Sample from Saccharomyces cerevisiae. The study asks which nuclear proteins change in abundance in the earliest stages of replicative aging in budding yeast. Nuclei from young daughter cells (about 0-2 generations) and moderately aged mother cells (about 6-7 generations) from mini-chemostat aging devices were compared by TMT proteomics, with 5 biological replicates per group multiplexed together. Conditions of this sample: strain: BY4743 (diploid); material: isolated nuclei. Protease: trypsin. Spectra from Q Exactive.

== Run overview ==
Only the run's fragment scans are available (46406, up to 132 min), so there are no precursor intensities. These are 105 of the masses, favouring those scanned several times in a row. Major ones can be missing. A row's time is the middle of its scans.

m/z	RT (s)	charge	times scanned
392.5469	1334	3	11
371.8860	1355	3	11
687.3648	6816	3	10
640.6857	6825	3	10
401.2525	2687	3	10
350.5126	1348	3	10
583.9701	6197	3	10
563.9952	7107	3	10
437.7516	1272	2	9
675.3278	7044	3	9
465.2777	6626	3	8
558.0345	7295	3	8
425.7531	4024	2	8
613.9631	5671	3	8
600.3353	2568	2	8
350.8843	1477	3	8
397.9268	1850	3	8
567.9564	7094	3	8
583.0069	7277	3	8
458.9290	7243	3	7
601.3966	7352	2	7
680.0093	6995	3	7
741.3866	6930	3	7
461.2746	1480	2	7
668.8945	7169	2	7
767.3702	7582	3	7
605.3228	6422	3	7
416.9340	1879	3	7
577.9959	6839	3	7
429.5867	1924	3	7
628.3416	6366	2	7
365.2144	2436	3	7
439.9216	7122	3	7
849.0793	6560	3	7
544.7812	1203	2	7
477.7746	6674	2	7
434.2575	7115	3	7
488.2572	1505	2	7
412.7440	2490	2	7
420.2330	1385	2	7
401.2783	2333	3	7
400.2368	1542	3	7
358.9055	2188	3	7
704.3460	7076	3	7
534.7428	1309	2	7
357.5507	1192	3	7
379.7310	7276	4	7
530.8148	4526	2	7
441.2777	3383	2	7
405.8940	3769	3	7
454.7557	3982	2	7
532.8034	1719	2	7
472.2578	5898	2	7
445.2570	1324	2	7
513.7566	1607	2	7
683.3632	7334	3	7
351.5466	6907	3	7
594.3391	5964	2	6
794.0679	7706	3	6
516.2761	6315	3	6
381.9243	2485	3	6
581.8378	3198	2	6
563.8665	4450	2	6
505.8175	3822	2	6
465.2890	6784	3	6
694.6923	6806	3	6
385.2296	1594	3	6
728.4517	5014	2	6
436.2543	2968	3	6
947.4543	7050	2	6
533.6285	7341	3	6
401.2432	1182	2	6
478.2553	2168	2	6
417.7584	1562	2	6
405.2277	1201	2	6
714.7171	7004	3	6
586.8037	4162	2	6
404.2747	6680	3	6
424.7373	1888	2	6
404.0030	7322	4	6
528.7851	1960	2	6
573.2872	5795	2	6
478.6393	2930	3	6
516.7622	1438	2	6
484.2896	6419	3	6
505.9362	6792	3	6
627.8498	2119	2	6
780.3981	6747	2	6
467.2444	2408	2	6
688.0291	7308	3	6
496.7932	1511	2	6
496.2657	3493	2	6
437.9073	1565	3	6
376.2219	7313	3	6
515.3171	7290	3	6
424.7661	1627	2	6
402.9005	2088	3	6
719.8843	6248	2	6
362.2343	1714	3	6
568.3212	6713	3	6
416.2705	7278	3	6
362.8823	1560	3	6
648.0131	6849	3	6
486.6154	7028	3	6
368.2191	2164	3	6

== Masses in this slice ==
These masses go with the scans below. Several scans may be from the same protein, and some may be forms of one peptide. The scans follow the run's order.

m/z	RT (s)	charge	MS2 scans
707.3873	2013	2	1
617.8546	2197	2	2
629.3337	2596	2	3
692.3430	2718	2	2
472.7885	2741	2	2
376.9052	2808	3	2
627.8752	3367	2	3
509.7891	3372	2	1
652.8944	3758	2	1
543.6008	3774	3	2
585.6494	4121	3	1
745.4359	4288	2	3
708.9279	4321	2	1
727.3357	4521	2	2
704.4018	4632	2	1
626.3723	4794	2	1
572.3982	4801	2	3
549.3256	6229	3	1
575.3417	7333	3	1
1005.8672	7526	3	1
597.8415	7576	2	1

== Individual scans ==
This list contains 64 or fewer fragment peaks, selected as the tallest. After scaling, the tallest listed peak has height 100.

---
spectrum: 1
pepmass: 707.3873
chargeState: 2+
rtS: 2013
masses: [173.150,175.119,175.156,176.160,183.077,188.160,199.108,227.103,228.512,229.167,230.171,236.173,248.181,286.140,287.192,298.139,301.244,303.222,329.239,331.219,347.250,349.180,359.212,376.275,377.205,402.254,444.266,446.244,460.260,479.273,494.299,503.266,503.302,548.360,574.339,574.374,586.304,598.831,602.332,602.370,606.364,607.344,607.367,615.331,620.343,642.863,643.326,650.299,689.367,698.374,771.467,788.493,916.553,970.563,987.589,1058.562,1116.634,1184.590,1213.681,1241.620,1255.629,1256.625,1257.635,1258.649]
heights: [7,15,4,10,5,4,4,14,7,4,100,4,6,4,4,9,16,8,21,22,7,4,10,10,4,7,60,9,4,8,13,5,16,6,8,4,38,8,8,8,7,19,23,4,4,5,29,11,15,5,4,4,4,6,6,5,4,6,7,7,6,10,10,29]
Interpretation: [Acetyl]-SAPEAQQQK[TMT6plex]R
Confidence: near certain
Marked peaks: 175.119 y_1; 183.077 b_2-18; 230.171 intact tag; 298.139 b_3; 494.299 y_6^2; 598.831 y_8-17^2; 607.344 y_8^2; 642.863 y_9^2; 698.374 parent-18^2; 771.467 y_4-17; 788.493 y_4; 916.553 y_5; 970.563 y_6-17; 987.589 y_6; 1116.634 y_7; 1213.681 y_8

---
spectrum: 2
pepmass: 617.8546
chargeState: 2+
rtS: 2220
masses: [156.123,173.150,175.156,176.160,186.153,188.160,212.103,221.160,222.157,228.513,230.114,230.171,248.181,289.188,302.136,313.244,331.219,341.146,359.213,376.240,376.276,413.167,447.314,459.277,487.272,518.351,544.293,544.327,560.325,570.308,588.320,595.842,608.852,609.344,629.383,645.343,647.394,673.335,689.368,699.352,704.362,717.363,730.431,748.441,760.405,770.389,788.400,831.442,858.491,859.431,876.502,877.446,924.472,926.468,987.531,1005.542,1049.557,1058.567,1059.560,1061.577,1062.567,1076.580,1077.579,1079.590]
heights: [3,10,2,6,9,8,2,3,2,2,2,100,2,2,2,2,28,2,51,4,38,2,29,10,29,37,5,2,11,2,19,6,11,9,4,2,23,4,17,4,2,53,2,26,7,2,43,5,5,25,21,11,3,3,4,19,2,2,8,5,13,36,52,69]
Interpretation: [TMT6plex]-EQTEAAK[TMT6plex]
Confidence: near certain
Marked peaks: 212.103 int QT-18; 230.114 int QT; 230.171 intact tag; 302.136 int TEA; 331.219 a_1; 359.213 b_1; 376.276 y_1; 447.314 y_2; 459.277 a_2; 487.272 b_2; 518.351 y_3; 560.325 a_3; 570.308 b_3-18; 588.320 b_3; 608.852 parent-18^2; 609.344 parent-17^2; 629.383 y_4-18; 647.394 y_4; 689.368 a_4; 699.352 b_4-18; 717.363 b_4; 730.431 y_5-18; 748.441 y_5; 760.405 a_5; 770.389 b_5-18; 788.400 b_5; 831.442 a_6; 858.491 y_6-18; 859.431 b_6; 876.502 y_6

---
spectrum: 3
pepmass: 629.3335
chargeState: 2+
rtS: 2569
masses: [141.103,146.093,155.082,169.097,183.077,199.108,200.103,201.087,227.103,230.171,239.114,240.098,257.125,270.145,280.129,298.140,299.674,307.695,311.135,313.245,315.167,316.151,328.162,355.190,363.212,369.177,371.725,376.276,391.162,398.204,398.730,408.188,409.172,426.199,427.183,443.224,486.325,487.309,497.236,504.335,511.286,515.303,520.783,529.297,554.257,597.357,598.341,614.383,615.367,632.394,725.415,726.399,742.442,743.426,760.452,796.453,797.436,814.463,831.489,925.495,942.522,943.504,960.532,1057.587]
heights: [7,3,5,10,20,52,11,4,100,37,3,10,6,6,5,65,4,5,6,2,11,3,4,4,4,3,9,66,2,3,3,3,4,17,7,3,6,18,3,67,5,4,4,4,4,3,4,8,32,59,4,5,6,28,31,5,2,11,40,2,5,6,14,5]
Compared with scan 1, the neutral mass is about 156.11 Da lighter. The peaks in common include scan 1's b_3. Shifted by that mass: that scan's y_4 to 632.394 (y_3 here), y_5 to 760.452 (y_4 here), y_6 to 831.489 (y_5 here), y_7 to 960.532 (y_6 here), y_8 to 1057.587 (y_7 here).
Interpretation: [Acetyl]-SAPEAQQQK[TMT6plex]
Confidence: near certain
Marked peaks: 141.103 int AP-28; 169.097 int AP; 183.077 b_2-18; 199.108 int PE-28; 200.103 int AQ; 201.087 b_2; 227.103 int PE; 230.171 intact tag; 257.125 int QQ; 270.145 a_3; 280.129 b_3-18; 298.140 b_3; 328.162 int AQQ; 369.177 int APEA; 376.276 y_1; 409.172 b_4-18; 426.199 int PEAQ; 427.183 b_4; 486.325 y_2-18; 487.309 y_2-17; 504.335 y_2; 520.783 y_7-17^2; 529.297 y_7^2; 554.257 int PEAQQ; 614.383 y_3-18; 615.367 y_3-17; 632.394 y_3; 742.442 y_4-18; 743.426 y_4-17; 760.452 y_4; 814.463 y_5-17; 831.489 y_5; 942.522 y_6-18; 943.504 y_6-17; 960.532 y_6; 1057.587 y_7

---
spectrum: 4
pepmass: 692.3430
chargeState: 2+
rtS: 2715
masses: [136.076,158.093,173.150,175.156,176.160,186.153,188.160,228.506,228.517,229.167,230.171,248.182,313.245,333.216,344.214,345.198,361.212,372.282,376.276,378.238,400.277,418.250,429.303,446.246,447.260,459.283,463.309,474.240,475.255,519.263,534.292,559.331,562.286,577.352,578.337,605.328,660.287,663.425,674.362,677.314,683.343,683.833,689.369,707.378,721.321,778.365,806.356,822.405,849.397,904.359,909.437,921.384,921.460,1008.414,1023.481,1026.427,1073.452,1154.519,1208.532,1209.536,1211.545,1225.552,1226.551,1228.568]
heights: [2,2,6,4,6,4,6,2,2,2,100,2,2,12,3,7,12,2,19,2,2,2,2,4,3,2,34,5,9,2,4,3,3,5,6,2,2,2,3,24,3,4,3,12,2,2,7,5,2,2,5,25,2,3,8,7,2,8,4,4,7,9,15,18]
Interpretation: [TMT6plex]-MNSDEDSK[TMT6plex]
Confidence: near certain
Marked peaks: 230.171 intact tag; 333.216 a_1; 361.212 b_1; 376.276 y_1; 447.260 a_2; 463.309 y_2; 475.255 b_2; 534.292 a_3; 562.286 b_3; 578.337 y_3; 660.287 b_4-17; 677.314 b_4; 683.343 parent-18^2; 683.833 parent-17^2; 689.369 y_4-18; 707.378 y_4; 778.365 a_5; 806.356 b_5; 822.405 y_5; 904.359 b_6-17; 909.437 y_6; 921.384 b_6; 1008.414 b_7; 1023.481 y_7

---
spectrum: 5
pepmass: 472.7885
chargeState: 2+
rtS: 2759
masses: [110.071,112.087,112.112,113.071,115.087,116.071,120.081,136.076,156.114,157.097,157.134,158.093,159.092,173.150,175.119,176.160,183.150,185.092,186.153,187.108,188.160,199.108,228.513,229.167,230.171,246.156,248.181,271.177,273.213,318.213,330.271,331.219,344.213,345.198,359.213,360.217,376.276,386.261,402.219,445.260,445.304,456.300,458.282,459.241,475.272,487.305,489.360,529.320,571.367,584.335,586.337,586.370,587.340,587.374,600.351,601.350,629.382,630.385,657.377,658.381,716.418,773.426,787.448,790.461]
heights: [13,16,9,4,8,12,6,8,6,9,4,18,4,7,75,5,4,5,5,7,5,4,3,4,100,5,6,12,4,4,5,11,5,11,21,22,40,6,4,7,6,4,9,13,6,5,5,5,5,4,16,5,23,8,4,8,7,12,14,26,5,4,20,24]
Interpretation: [TMT6plex]-EVAGAIR
Confidence: very likely
Marked peaks: 112.087 Imm-R-17; 158.093 y_1-17; 175.119 y_1; 230.171 intact tag; 271.177 y_2-17; 331.219 a_1; 359.213 b_1; 458.282 b_2; 487.305 y_5; 529.320 b_3; 586.337 b_4; 586.370 y_6; 629.382 a_5; 657.377 b_5

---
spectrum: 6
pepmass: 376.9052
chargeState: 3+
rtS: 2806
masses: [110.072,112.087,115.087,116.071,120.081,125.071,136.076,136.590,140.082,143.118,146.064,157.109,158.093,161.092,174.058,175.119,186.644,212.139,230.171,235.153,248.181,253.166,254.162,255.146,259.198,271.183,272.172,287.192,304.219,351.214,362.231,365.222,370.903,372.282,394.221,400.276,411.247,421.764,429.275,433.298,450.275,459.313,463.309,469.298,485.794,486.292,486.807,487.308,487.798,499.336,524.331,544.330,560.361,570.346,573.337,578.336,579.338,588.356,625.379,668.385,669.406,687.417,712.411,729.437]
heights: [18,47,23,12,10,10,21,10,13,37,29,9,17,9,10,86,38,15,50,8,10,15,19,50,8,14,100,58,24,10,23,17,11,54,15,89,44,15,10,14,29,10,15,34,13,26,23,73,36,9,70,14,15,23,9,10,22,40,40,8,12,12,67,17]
Interpretation: [TMT6plex]-GISTLRPR
Confidence: near certain
Marked peaks: 112.087 Imm-R-17; 136.590 y_2^2; 157.109 y_1-18; 158.093 y_1-17; 175.119 y_1; 230.171 intact tag; 254.162 y_2-18; 255.146 y_2-17; 259.198 a_1; 271.183 y_4^2; 272.172 y_2; 287.192 b_1; 365.222 y_6^2; 370.903 parent-18^3; 372.282 a_2; 400.276 b_2; 411.247 y_3-17; 421.764 y_7^2; 429.275 b_6^2; 459.313 a_3; 469.298 b_3-18; 487.308 b_3; 524.331 y_4-17; 560.361 a_4; 570.346 b_4-18; 588.356 b_4; 625.379 y_5-17; 712.411 y_6-17; 729.437 y_6

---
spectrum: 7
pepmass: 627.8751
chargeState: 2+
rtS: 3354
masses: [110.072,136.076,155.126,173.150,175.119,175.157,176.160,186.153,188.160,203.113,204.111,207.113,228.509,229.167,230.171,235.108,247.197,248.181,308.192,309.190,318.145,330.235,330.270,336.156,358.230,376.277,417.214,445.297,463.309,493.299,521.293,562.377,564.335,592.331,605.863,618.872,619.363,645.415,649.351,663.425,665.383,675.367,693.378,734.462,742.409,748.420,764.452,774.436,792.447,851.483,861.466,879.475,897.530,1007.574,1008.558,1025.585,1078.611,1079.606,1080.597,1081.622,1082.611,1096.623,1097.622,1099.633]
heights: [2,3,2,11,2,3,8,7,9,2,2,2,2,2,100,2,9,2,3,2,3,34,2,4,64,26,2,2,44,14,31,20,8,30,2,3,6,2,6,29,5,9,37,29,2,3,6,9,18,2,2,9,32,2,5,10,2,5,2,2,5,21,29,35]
Interpretation: [TMT6plex]-QYATVSK[TMT6plex]
Confidence: near certain
Marked peaks: 136.076 Imm-Y; 207.113 int YA-28; 230.171 intact tag; 235.108 int YA; 318.145 int YAT-18; 330.235 a_1; 336.156 int YAT; 358.230 b_1; 376.277 y_1; 445.297 y_2-18; 463.309 y_2; 493.299 a_2; 521.293 b_2; 562.377 y_3; 564.335 a_3; 592.331 b_3; 618.872 parent-18^2; 619.363 parent-17^2; 645.415 y_4-18; 663.425 y_4; 665.383 a_4; 675.367 b_4-18; 693.378 b_4; 734.462 y_5; 764.452 a_5; 774.436 b_5-18; 792.447 b_5; 851.483 a_6; 861.466 b_6-18; 879.475 b_6; 897.530 y_6

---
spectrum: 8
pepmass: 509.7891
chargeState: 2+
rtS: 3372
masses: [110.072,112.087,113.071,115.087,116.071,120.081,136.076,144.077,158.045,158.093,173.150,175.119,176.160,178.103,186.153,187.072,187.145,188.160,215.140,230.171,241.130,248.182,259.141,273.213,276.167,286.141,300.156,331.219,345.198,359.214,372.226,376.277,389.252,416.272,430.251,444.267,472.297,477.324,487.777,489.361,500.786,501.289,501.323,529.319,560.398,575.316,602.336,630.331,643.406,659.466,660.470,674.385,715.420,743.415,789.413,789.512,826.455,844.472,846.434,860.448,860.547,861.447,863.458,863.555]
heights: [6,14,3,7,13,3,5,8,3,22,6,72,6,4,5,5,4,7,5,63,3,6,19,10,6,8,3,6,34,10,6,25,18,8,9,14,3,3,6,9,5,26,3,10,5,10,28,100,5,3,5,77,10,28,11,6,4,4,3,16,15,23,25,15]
Interpretation: [TMT6plex]-DVGELTR
Confidence: near certain
Marked peaks: 112.087 Imm-R-17; 158.093 y_1-17; 175.119 y_1; 187.072 int GE; 187.145 int LT-28; 215.140 int LT; 230.171 intact tag; 259.141 y_2-17; 276.167 y_2; 286.141 int VGE; 300.156 int GEL; 345.198 b_1; 372.226 y_3-17; 389.252 y_3; 416.272 a_2; 444.267 b_2; 500.786 parent-18^2; 501.289 b_3; 575.316 y_5; 602.336 a_4; 630.331 b_4; 674.385 y_6; 715.420 a_5; 743.415 b_5; 826.455 b_6-18

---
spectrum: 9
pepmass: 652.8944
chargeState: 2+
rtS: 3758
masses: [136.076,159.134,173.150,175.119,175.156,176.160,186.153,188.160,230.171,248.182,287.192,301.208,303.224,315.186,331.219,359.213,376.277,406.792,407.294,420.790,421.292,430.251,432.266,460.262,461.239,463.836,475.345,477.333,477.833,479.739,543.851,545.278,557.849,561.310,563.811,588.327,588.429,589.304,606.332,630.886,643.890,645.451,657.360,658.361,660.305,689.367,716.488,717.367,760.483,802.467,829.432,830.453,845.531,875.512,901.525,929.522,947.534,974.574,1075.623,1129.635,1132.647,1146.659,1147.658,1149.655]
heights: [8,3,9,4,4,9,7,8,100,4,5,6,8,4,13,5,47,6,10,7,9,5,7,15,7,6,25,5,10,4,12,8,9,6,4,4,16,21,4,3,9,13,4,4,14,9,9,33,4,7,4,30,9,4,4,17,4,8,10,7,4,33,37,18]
Interpretation: [TMT6plex]-TEEQLVK[TMT6plex]
Confidence: near certain
Marked peaks: 230.171 intact tag; 303.224 a_1; 331.219 b_1; 376.277 y_1; 432.266 a_2; 460.262 b_2; 475.345 y_2; 561.310 a_3; 588.429 y_3; 589.304 b_3; 643.890 parent-18^2; 689.367 a_4; 716.488 y_4; 717.367 b_4; 830.453 b_5; 845.531 y_5; 901.525 a_6; 929.522 b_6; 974.574 y_6

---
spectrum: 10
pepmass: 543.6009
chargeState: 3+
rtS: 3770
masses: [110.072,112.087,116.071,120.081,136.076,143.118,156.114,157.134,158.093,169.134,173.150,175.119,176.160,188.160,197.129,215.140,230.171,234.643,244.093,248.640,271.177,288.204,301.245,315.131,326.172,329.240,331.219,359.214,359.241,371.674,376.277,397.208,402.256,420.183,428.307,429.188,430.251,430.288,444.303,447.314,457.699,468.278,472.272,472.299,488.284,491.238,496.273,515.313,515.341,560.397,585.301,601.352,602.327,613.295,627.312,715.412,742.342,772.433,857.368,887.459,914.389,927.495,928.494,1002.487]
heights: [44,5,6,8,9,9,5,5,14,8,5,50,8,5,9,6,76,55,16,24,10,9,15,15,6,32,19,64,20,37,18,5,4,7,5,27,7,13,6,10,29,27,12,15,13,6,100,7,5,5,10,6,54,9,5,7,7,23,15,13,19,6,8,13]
Interpretation: [TMT6plex]-EHMDDGINEAIR
Confidence: near certain
Marked peaks: 110.072 Imm-H; 112.087 Imm-R-17; 158.093 y_1-17; 175.119 y_1; 230.171 intact tag; 244.093 int NE; 248.640 b_2^2; 271.177 y_2-17; 288.204 y_2; 315.131 int NEA; 331.219 a_1; 359.214 b_1; 359.241 y_3; 371.674 b_4^2; 420.183 b_5-18^2; 429.188 b_5^2; 457.699 b_6^2; 468.278 a_2; 488.284 y_4; 496.273 b_2; 585.301 y_5-17; 602.327 y_5; 627.312 b_3; 715.412 y_6; 742.342 b_4; 772.433 y_7; 857.368 b_5; 887.459 y_8; 914.389 b_6; 1002.487 y_9

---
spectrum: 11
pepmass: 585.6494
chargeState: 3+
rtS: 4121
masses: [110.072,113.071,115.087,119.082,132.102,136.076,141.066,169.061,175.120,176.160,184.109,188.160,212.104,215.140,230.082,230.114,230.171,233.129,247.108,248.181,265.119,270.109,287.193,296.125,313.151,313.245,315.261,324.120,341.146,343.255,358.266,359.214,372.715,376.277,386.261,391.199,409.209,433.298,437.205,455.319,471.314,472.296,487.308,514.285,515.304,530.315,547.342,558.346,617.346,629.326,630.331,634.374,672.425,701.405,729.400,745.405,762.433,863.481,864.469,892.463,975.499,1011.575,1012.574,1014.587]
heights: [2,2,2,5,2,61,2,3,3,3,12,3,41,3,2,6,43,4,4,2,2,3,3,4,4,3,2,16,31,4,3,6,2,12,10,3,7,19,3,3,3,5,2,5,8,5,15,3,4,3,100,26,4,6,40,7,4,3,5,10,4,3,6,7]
Interpretation: [TMT6plex]-GVEDVYTQSNGK[TMT6plex]
Confidence: near certain
Marked peaks: 136.076 Imm-Y; 212.104 int TQ-18; 230.114 int TQ; 230.171 intact tag; 247.108 int YT-18; 265.119 int YT; 287.193 b_1; 358.266 a_2; 372.715 y_5-18^2; 376.277 y_1; 386.261 b_2; 433.298 y_2; 487.308 a_3; 515.304 b_3; 530.315 y_3-17; 547.342 y_3; 617.346 y_4-17; 630.331 b_4; 634.374 y_4; 701.405 a_5; 729.400 b_5; 745.405 y_5-17; 762.433 y_5; 863.481 y_6; 864.469 a_6; 892.463 b_6; 975.499 b_7-18

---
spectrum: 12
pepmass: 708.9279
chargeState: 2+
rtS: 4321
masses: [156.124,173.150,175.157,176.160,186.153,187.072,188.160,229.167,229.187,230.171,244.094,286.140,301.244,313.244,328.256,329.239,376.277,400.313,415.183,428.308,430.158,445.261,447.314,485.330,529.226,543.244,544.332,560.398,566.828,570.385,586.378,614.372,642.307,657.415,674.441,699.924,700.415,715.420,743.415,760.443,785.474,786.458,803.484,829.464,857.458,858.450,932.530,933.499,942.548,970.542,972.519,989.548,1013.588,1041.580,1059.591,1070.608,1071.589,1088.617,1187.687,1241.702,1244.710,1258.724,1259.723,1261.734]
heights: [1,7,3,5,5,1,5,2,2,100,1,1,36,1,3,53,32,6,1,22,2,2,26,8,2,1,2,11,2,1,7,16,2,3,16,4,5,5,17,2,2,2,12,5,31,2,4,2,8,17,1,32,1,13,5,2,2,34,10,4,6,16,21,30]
Interpretation: [TMT6plex]-VVGEENLAK[TMT6plex]
Confidence: near certain
Marked peaks: 187.072 int GE; 230.171 intact tag; 244.094 int EN; 286.140 int VGE; 301.244 a_1; 329.239 b_1; 376.277 y_1; 400.313 a_2; 415.183 int VGEE; 428.308 b_2; 430.158 int GEEN; 447.314 y_2; 485.330 b_3; 560.398 y_3; 586.378 a_4; 614.372 b_4; 657.415 y_4-17; 674.441 y_4; 699.924 parent-18^2; 700.415 parent-17^2; 715.420 a_5; 743.415 b_5; 785.474 y_5-18; 786.458 y_5-17; 803.484 y_5; 829.464 a_6; 857.458 b_6; 932.530 y_6; 942.548 a_7; 970.542 b_7; 972.519 y_7-17; 989.548 y_7; 1013.588 a_8; 1041.580 b_8; 1070.608 y_8-18; 1071.589 y_8-17; 1088.617 y_8

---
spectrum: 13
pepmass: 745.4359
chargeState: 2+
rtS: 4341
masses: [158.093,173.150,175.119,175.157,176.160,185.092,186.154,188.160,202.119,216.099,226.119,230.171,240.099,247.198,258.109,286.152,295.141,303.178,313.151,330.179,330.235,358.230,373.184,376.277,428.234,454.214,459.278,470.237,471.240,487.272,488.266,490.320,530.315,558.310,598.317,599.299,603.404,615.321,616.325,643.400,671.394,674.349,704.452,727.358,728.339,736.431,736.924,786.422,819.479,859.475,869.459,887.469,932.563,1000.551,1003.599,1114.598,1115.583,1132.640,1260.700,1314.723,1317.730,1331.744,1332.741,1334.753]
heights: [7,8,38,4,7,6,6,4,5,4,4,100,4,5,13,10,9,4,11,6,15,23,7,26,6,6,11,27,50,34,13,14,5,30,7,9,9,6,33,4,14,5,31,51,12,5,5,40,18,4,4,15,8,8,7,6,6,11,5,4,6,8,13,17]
Interpretation: [TMT6plex]-QEAIDTLNK[TMT6plex]
Confidence: near certain
Marked peaks: 230.171 intact tag; 330.235 a_1; 358.230 b_1; 376.277 y_1; 459.278 a_2; 487.272 b_2; 490.320 y_2; 530.315 a_3; 558.310 b_3; 603.404 y_3; 643.400 a_4; 671.394 b_4; 704.452 y_4; 736.431 parent-18^2; 736.924 parent-17^2; 786.422 b_5; 819.479 y_5; 859.475 a_6; 869.459 b_6-18; 887.469 b_6; 932.563 y_6; 1000.551 b_7; 1003.599 y_7; 1114.598 b_8; 1132.640 y_8

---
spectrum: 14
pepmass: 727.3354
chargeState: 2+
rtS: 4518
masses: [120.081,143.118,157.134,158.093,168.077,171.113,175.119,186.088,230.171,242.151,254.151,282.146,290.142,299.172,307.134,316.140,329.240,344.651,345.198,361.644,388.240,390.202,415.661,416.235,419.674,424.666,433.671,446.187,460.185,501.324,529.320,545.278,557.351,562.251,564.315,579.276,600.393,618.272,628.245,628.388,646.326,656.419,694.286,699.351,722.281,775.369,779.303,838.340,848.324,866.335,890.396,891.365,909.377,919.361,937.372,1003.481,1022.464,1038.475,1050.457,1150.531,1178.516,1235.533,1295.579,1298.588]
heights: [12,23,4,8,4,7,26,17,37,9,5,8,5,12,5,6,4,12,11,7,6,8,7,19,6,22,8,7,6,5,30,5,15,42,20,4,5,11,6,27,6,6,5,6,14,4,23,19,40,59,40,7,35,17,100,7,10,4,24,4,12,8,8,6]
Interpretation: [TMT6plex]-C[Carbamidomethyl]GDC[Carbamidomethyl]GSALQGIS
Confidence: near certain
Marked peaks: 230.171 intact tag; 299.172 int LQG; 390.202 b_1; 562.251 b_3; 694.286 a_4; 722.281 b_4; 779.303 b_5; 838.340 a_6; 848.324 b_6-18; 866.335 b_6; 909.377 a_7; 919.361 b_7-18; 937.372 b_7; 1022.464 a_8; 1050.457 b_8; 1178.516 b_9; 1235.533 b_10

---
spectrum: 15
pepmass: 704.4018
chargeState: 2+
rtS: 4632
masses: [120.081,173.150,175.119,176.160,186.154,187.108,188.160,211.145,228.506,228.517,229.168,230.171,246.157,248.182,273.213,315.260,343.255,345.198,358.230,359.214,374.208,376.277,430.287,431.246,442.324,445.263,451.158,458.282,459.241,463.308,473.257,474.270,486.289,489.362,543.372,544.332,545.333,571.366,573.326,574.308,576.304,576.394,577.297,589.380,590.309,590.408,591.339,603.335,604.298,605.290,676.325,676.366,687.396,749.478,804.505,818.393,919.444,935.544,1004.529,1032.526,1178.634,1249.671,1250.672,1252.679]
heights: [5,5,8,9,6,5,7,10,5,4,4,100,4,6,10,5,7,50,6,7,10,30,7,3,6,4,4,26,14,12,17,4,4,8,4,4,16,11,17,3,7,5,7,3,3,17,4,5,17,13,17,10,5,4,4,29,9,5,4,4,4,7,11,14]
Interpretation: [TMT6plex]-DQMVDTLK[TMT6plex]
Confidence: near certain
Marked peaks: 230.171 intact tag; 345.198 b_1; 376.277 y_1; 445.263 a_2; 473.257 b_2; 489.362 y_2; 576.304 a_3; 590.408 y_3; 604.298 b_3; 804.505 y_5; 818.393 b_5; 919.444 b_6; 935.544 y_6; 1004.529 a_7; 1032.526 b_7

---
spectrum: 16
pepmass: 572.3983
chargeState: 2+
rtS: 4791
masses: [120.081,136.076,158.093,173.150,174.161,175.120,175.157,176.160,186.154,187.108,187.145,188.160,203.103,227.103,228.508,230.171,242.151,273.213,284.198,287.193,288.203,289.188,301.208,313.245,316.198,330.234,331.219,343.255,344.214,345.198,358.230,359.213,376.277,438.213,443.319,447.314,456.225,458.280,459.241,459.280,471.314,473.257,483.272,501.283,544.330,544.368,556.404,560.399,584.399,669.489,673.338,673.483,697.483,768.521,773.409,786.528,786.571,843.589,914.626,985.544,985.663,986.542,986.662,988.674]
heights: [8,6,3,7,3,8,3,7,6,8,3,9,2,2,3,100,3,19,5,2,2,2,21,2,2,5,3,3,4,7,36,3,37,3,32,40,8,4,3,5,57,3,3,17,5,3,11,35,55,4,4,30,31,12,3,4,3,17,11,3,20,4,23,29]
Interpretation: [TMT6plex]-AGIIIAK[TMT6plex]
Confidence: near certain
Marked peaks: 230.171 intact tag; 273.213 a_1; 284.198 int GII; 301.208 b_1; 330.234 a_2; 358.230 b_2; 376.277 y_1; 443.319 a_3; 447.314 y_2; 471.314 b_3; 556.404 a_4; 560.399 y_3; 584.399 b_4; 669.489 a_5; 673.483 y_4; 697.483 b_5; 768.521 b_6; 786.571 y_5; 843.589 y_6

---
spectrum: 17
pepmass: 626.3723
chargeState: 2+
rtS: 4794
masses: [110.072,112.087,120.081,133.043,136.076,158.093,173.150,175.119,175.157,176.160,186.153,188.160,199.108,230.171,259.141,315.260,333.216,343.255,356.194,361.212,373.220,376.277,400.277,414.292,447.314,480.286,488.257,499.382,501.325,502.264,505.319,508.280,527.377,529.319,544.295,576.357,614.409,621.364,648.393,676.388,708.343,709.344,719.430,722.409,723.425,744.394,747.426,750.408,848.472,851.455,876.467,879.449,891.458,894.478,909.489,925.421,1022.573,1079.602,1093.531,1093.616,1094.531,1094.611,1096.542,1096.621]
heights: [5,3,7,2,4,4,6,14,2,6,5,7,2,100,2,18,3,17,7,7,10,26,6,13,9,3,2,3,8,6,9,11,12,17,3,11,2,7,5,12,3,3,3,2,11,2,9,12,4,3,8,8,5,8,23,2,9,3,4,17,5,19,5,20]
Interpretation: [TMT6plex]-IGEFAEK[TMT6plex]
Confidence: near certain
Marked peaks: 120.081 Imm-F; 230.171 intact tag; 315.260 a_1; 343.255 b_1; 376.277 y_1; 400.277 b_2; 501.325 a_3; 505.319 y_2; 529.319 b_3; 576.357 y_3; 648.393 a_4; 676.388 b_4; 719.430 a_5; 723.425 y_4; 747.426 b_5; 848.472 a_6; 876.467 b_6; 909.489 y_6

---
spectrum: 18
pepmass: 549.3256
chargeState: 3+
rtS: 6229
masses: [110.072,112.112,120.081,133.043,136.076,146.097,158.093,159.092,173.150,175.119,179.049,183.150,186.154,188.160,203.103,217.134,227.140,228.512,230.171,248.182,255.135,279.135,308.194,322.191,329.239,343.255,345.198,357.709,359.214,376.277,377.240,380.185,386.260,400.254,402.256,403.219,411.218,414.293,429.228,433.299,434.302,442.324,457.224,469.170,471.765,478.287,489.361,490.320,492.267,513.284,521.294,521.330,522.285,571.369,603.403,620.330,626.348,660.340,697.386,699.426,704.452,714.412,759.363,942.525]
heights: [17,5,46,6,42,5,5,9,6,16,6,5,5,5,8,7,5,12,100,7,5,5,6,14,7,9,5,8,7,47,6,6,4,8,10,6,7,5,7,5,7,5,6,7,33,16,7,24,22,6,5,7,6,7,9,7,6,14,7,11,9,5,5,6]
Against scan 13, this peptide measures about 156.10 Da heavier. The peaks in common include that scan's y_1, y_2, y_3 and y_4. Shifted by that mass: that scan's b_3 to 714.412 (b_4 here), b_5 to 942.525 (b_6 here).
Interpretation: [TMT6plex]-RQEAIDTLNK[TMT6plex]
Confidence: near certain
Marked peaks: 230.171 intact tag; 322.191 b_3^2; 357.709 b_4^2; 376.277 y_1; 471.765 b_6^2; 490.320 y_2; 513.284 b_7-18^2; 522.285 b_7^2; 603.403 y_3; 626.348 b_3-17; 697.386 b_4-17; 704.452 y_4; 714.412 b_4; 942.525 b_6

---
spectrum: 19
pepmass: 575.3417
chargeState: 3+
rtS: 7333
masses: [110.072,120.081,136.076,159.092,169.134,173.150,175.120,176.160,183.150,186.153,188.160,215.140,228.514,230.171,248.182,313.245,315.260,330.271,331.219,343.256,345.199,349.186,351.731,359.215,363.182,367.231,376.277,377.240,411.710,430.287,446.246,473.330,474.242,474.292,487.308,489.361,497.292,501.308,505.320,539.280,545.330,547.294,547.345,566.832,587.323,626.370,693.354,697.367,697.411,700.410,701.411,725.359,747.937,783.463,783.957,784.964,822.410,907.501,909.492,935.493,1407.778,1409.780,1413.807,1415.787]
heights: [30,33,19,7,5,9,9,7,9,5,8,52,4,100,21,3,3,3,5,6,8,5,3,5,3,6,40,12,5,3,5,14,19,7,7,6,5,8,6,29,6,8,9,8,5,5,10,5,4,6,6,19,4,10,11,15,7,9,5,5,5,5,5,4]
Relative to scan 17, this peptide measures about 472.27 Da heavier. Recurring here: that scan's y_1, y_2 and y_6.
Interpretation: [TMT6plex]-DK[TMT6plex]IGEFAEK[TMT6plex]
Confidence: very likely
Marked peaks: 120.081 Imm-F; 230.171 intact tag; 345.199 b_1; 351.731 b_2^2; 376.277 y_1; 446.246 y_6-18^2; 487.308 y_2-18; 501.308 b_5^2; 505.320 y_2; 909.492 y_6

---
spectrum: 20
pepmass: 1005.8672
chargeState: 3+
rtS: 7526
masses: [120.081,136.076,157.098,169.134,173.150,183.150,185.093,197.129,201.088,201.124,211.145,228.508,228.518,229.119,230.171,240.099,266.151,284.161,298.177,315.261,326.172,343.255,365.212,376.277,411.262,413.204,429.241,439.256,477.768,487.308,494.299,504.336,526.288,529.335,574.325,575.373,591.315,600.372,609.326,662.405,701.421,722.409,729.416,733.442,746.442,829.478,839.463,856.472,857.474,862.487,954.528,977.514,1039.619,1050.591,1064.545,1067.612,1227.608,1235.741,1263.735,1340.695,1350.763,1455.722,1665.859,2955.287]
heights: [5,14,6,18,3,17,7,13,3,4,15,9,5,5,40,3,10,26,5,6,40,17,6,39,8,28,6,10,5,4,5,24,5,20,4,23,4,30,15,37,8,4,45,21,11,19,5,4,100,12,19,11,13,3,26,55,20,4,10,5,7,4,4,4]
Interpretation: [TMT6plex]-LWAEQPLPVSPLDIYSDEASAQK[TMT6plex]
Confidence: near certain
Marked peaks: 136.076 Imm-Y; 157.098 int SP-28; 169.134 int PV-28; 183.150 int PL-28; 185.093 int SP; 197.129 int PV; 201.088 int AE; 201.124 int LD-28; 211.145 int PL; 229.119 int LD; 230.171 intact tag; 266.151 int PVS-18; 284.161 int PVS; 298.177 int SPL; 315.261 a_1; 326.172 int PLD; 343.255 b_1; 376.277 y_1; 413.204 int SPLD; 439.256 int PLDI; 487.308 y_2-17; 494.299 int PLPVS; 504.336 y_2; 529.335 b_2; 575.373 y_3; 600.372 b_3; 609.326 int PVSPLD; 662.405 y_4; 701.421 a_4; 729.416 b_4; 733.442 y_5; 829.478 a_5; 839.463 b_5-18; 857.474 b_5; 862.487 y_6; 954.528 b_6; 977.514 y_7; 1039.619 a_7; 1050.591 b_7-17; 1064.545 y_8; 1067.612 b_7; 1227.608 y_9; 1235.741 a_9; 1263.735 b_9; 1340.695 y_10; 1350.763 b_10; 1455.722 y_11; 1665.859 y_13

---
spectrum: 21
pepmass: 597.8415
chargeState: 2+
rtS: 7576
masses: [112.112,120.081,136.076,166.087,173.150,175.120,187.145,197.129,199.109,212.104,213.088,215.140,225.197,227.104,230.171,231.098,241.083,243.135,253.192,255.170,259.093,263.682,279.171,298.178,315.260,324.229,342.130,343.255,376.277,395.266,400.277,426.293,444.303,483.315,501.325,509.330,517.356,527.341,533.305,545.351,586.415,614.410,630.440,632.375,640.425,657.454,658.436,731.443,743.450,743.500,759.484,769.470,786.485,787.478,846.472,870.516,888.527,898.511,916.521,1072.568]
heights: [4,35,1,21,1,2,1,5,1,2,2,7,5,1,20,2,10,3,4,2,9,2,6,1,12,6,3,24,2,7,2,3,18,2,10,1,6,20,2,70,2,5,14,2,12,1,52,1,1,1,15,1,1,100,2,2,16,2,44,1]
Interpretation: [TMT6plex]-ITTIEEIF
Confidence: near certain
Marked peaks: 120.081 Imm-F; 166.087 y_1; 187.145 int TI-28; 197.129 int TI-18; 215.140 int TI; 230.171 intact tag; 231.098 int EE-28; 241.083 int EE-18; 243.135 int IE; 259.093 int EE; 279.171 y_2; 315.260 a_1; 343.255 b_1; 426.293 b_2-18; 444.303 b_2; 517.356 a_3; 527.341 b_3-18; 545.351 b_3; 630.440 a_4; 640.425 b_4-18; 658.436 b_4; 759.484 a_5; 769.470 b_5-18; 787.478 b_5; 888.527 a_6; 898.511 b_6-18; 916.521 b_6

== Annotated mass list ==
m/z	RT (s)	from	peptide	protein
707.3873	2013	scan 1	[Acetyl]-SAPEAQQQK[TMT6plex]R	RPS2
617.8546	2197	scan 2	[TMT6plex]-EQTEAAK[TMT6plex]	RPL34A (or a close relative)
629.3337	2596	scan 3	[Acetyl]-SAPEAQQQK[TMT6plex]	RPS2
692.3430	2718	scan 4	[TMT6plex]-MNSDEDSK[TMT6plex]	STT3
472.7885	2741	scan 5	[TMT6plex]-EVAGAIR	RPS2
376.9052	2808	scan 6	[TMT6plex]-GISTLRPR	RPL34A (or a close relative)
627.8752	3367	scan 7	[TMT6plex]-QYATVSK[TMT6plex]	RPL34A (or a close relative)
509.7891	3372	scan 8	[TMT6plex]-DVGELTR	STT3
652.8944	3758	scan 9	[TMT6plex]-TEEQLVK[TMT6plex]	IST1
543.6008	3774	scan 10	[TMT6plex]-EHMDDGINEAIR	IST1
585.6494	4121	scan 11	[TMT6plex]-GVEDVYTQSNGK[TMT6plex]	RPS2
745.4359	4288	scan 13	[TMT6plex]-QEAIDTLNK[TMT6plex]	SLC1
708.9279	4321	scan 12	[TMT6plex]-VVGEENLAK[TMT6plex]	SLC1
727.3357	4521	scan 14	[TMT6plex]-C[Carbamidomethyl]GDC[Carbamidomethyl]GSALQGIS	RPL34A (or a close relative)
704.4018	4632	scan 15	[TMT6plex]-DQMVDTLK[TMT6plex]	SLC1
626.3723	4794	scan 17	[TMT6plex]-IGEFAEK[TMT6plex]	SLC1
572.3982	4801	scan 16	[TMT6plex]-AGIIIAK[TMT6plex]	RPS2
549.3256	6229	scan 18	[TMT6plex]-RQEAIDTLNK[TMT6plex]	SLC1
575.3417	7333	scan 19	[TMT6plex]-DK[TMT6plex]IGEFAEK[TMT6plex]	SLC1
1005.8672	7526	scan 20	[TMT6plex]-LWAEQPLPVSPLDIYSDEASAQK[TMT6plex]	RPS2
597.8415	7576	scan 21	[TMT6plex]-ITTIEEIF	RPS2

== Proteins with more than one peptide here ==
- Scans 1, 3, 5, 11, 16, 20 and 21: 7 peptides of Small ribosomal subunit protein uS5 (RPS2, P25443). These scans cover residues 2-11, 50-57, 120-133, 192-203 and 229-251 of its 254 residues.
- Scans 2, 6, 7 and 14: 4 peptides of Large ribosomal subunit protein eL34A (RPL34A, P87262). These scans cover residues 44-67 and 107-113 of its 121 residues. Each could also come from a close relative.
- Scans 4 and 8: 2 peptides of Dolichyl-diphosphooligosaccharide--protein glycosyltransferase subunit STT3 (STT3, P39007). These scans cover residues 505-512 and 694-700 of its 718 residues.
- Scans 9 and 10: 2 peptides of Vacuolar protein sorting-associated protein IST1 (IST1, P53843). These scans cover residues 92-110 of its 298 residues.
- Scans 12, 13, 15, 17, 18 and 19: 6 peptides of 1-acyl-sn-glycerol-3-phosphate acyltransferase (SLC1, P33333). These scans cover residues 65-73, 130-139, 225-233 and 236-243 of its 303 residues.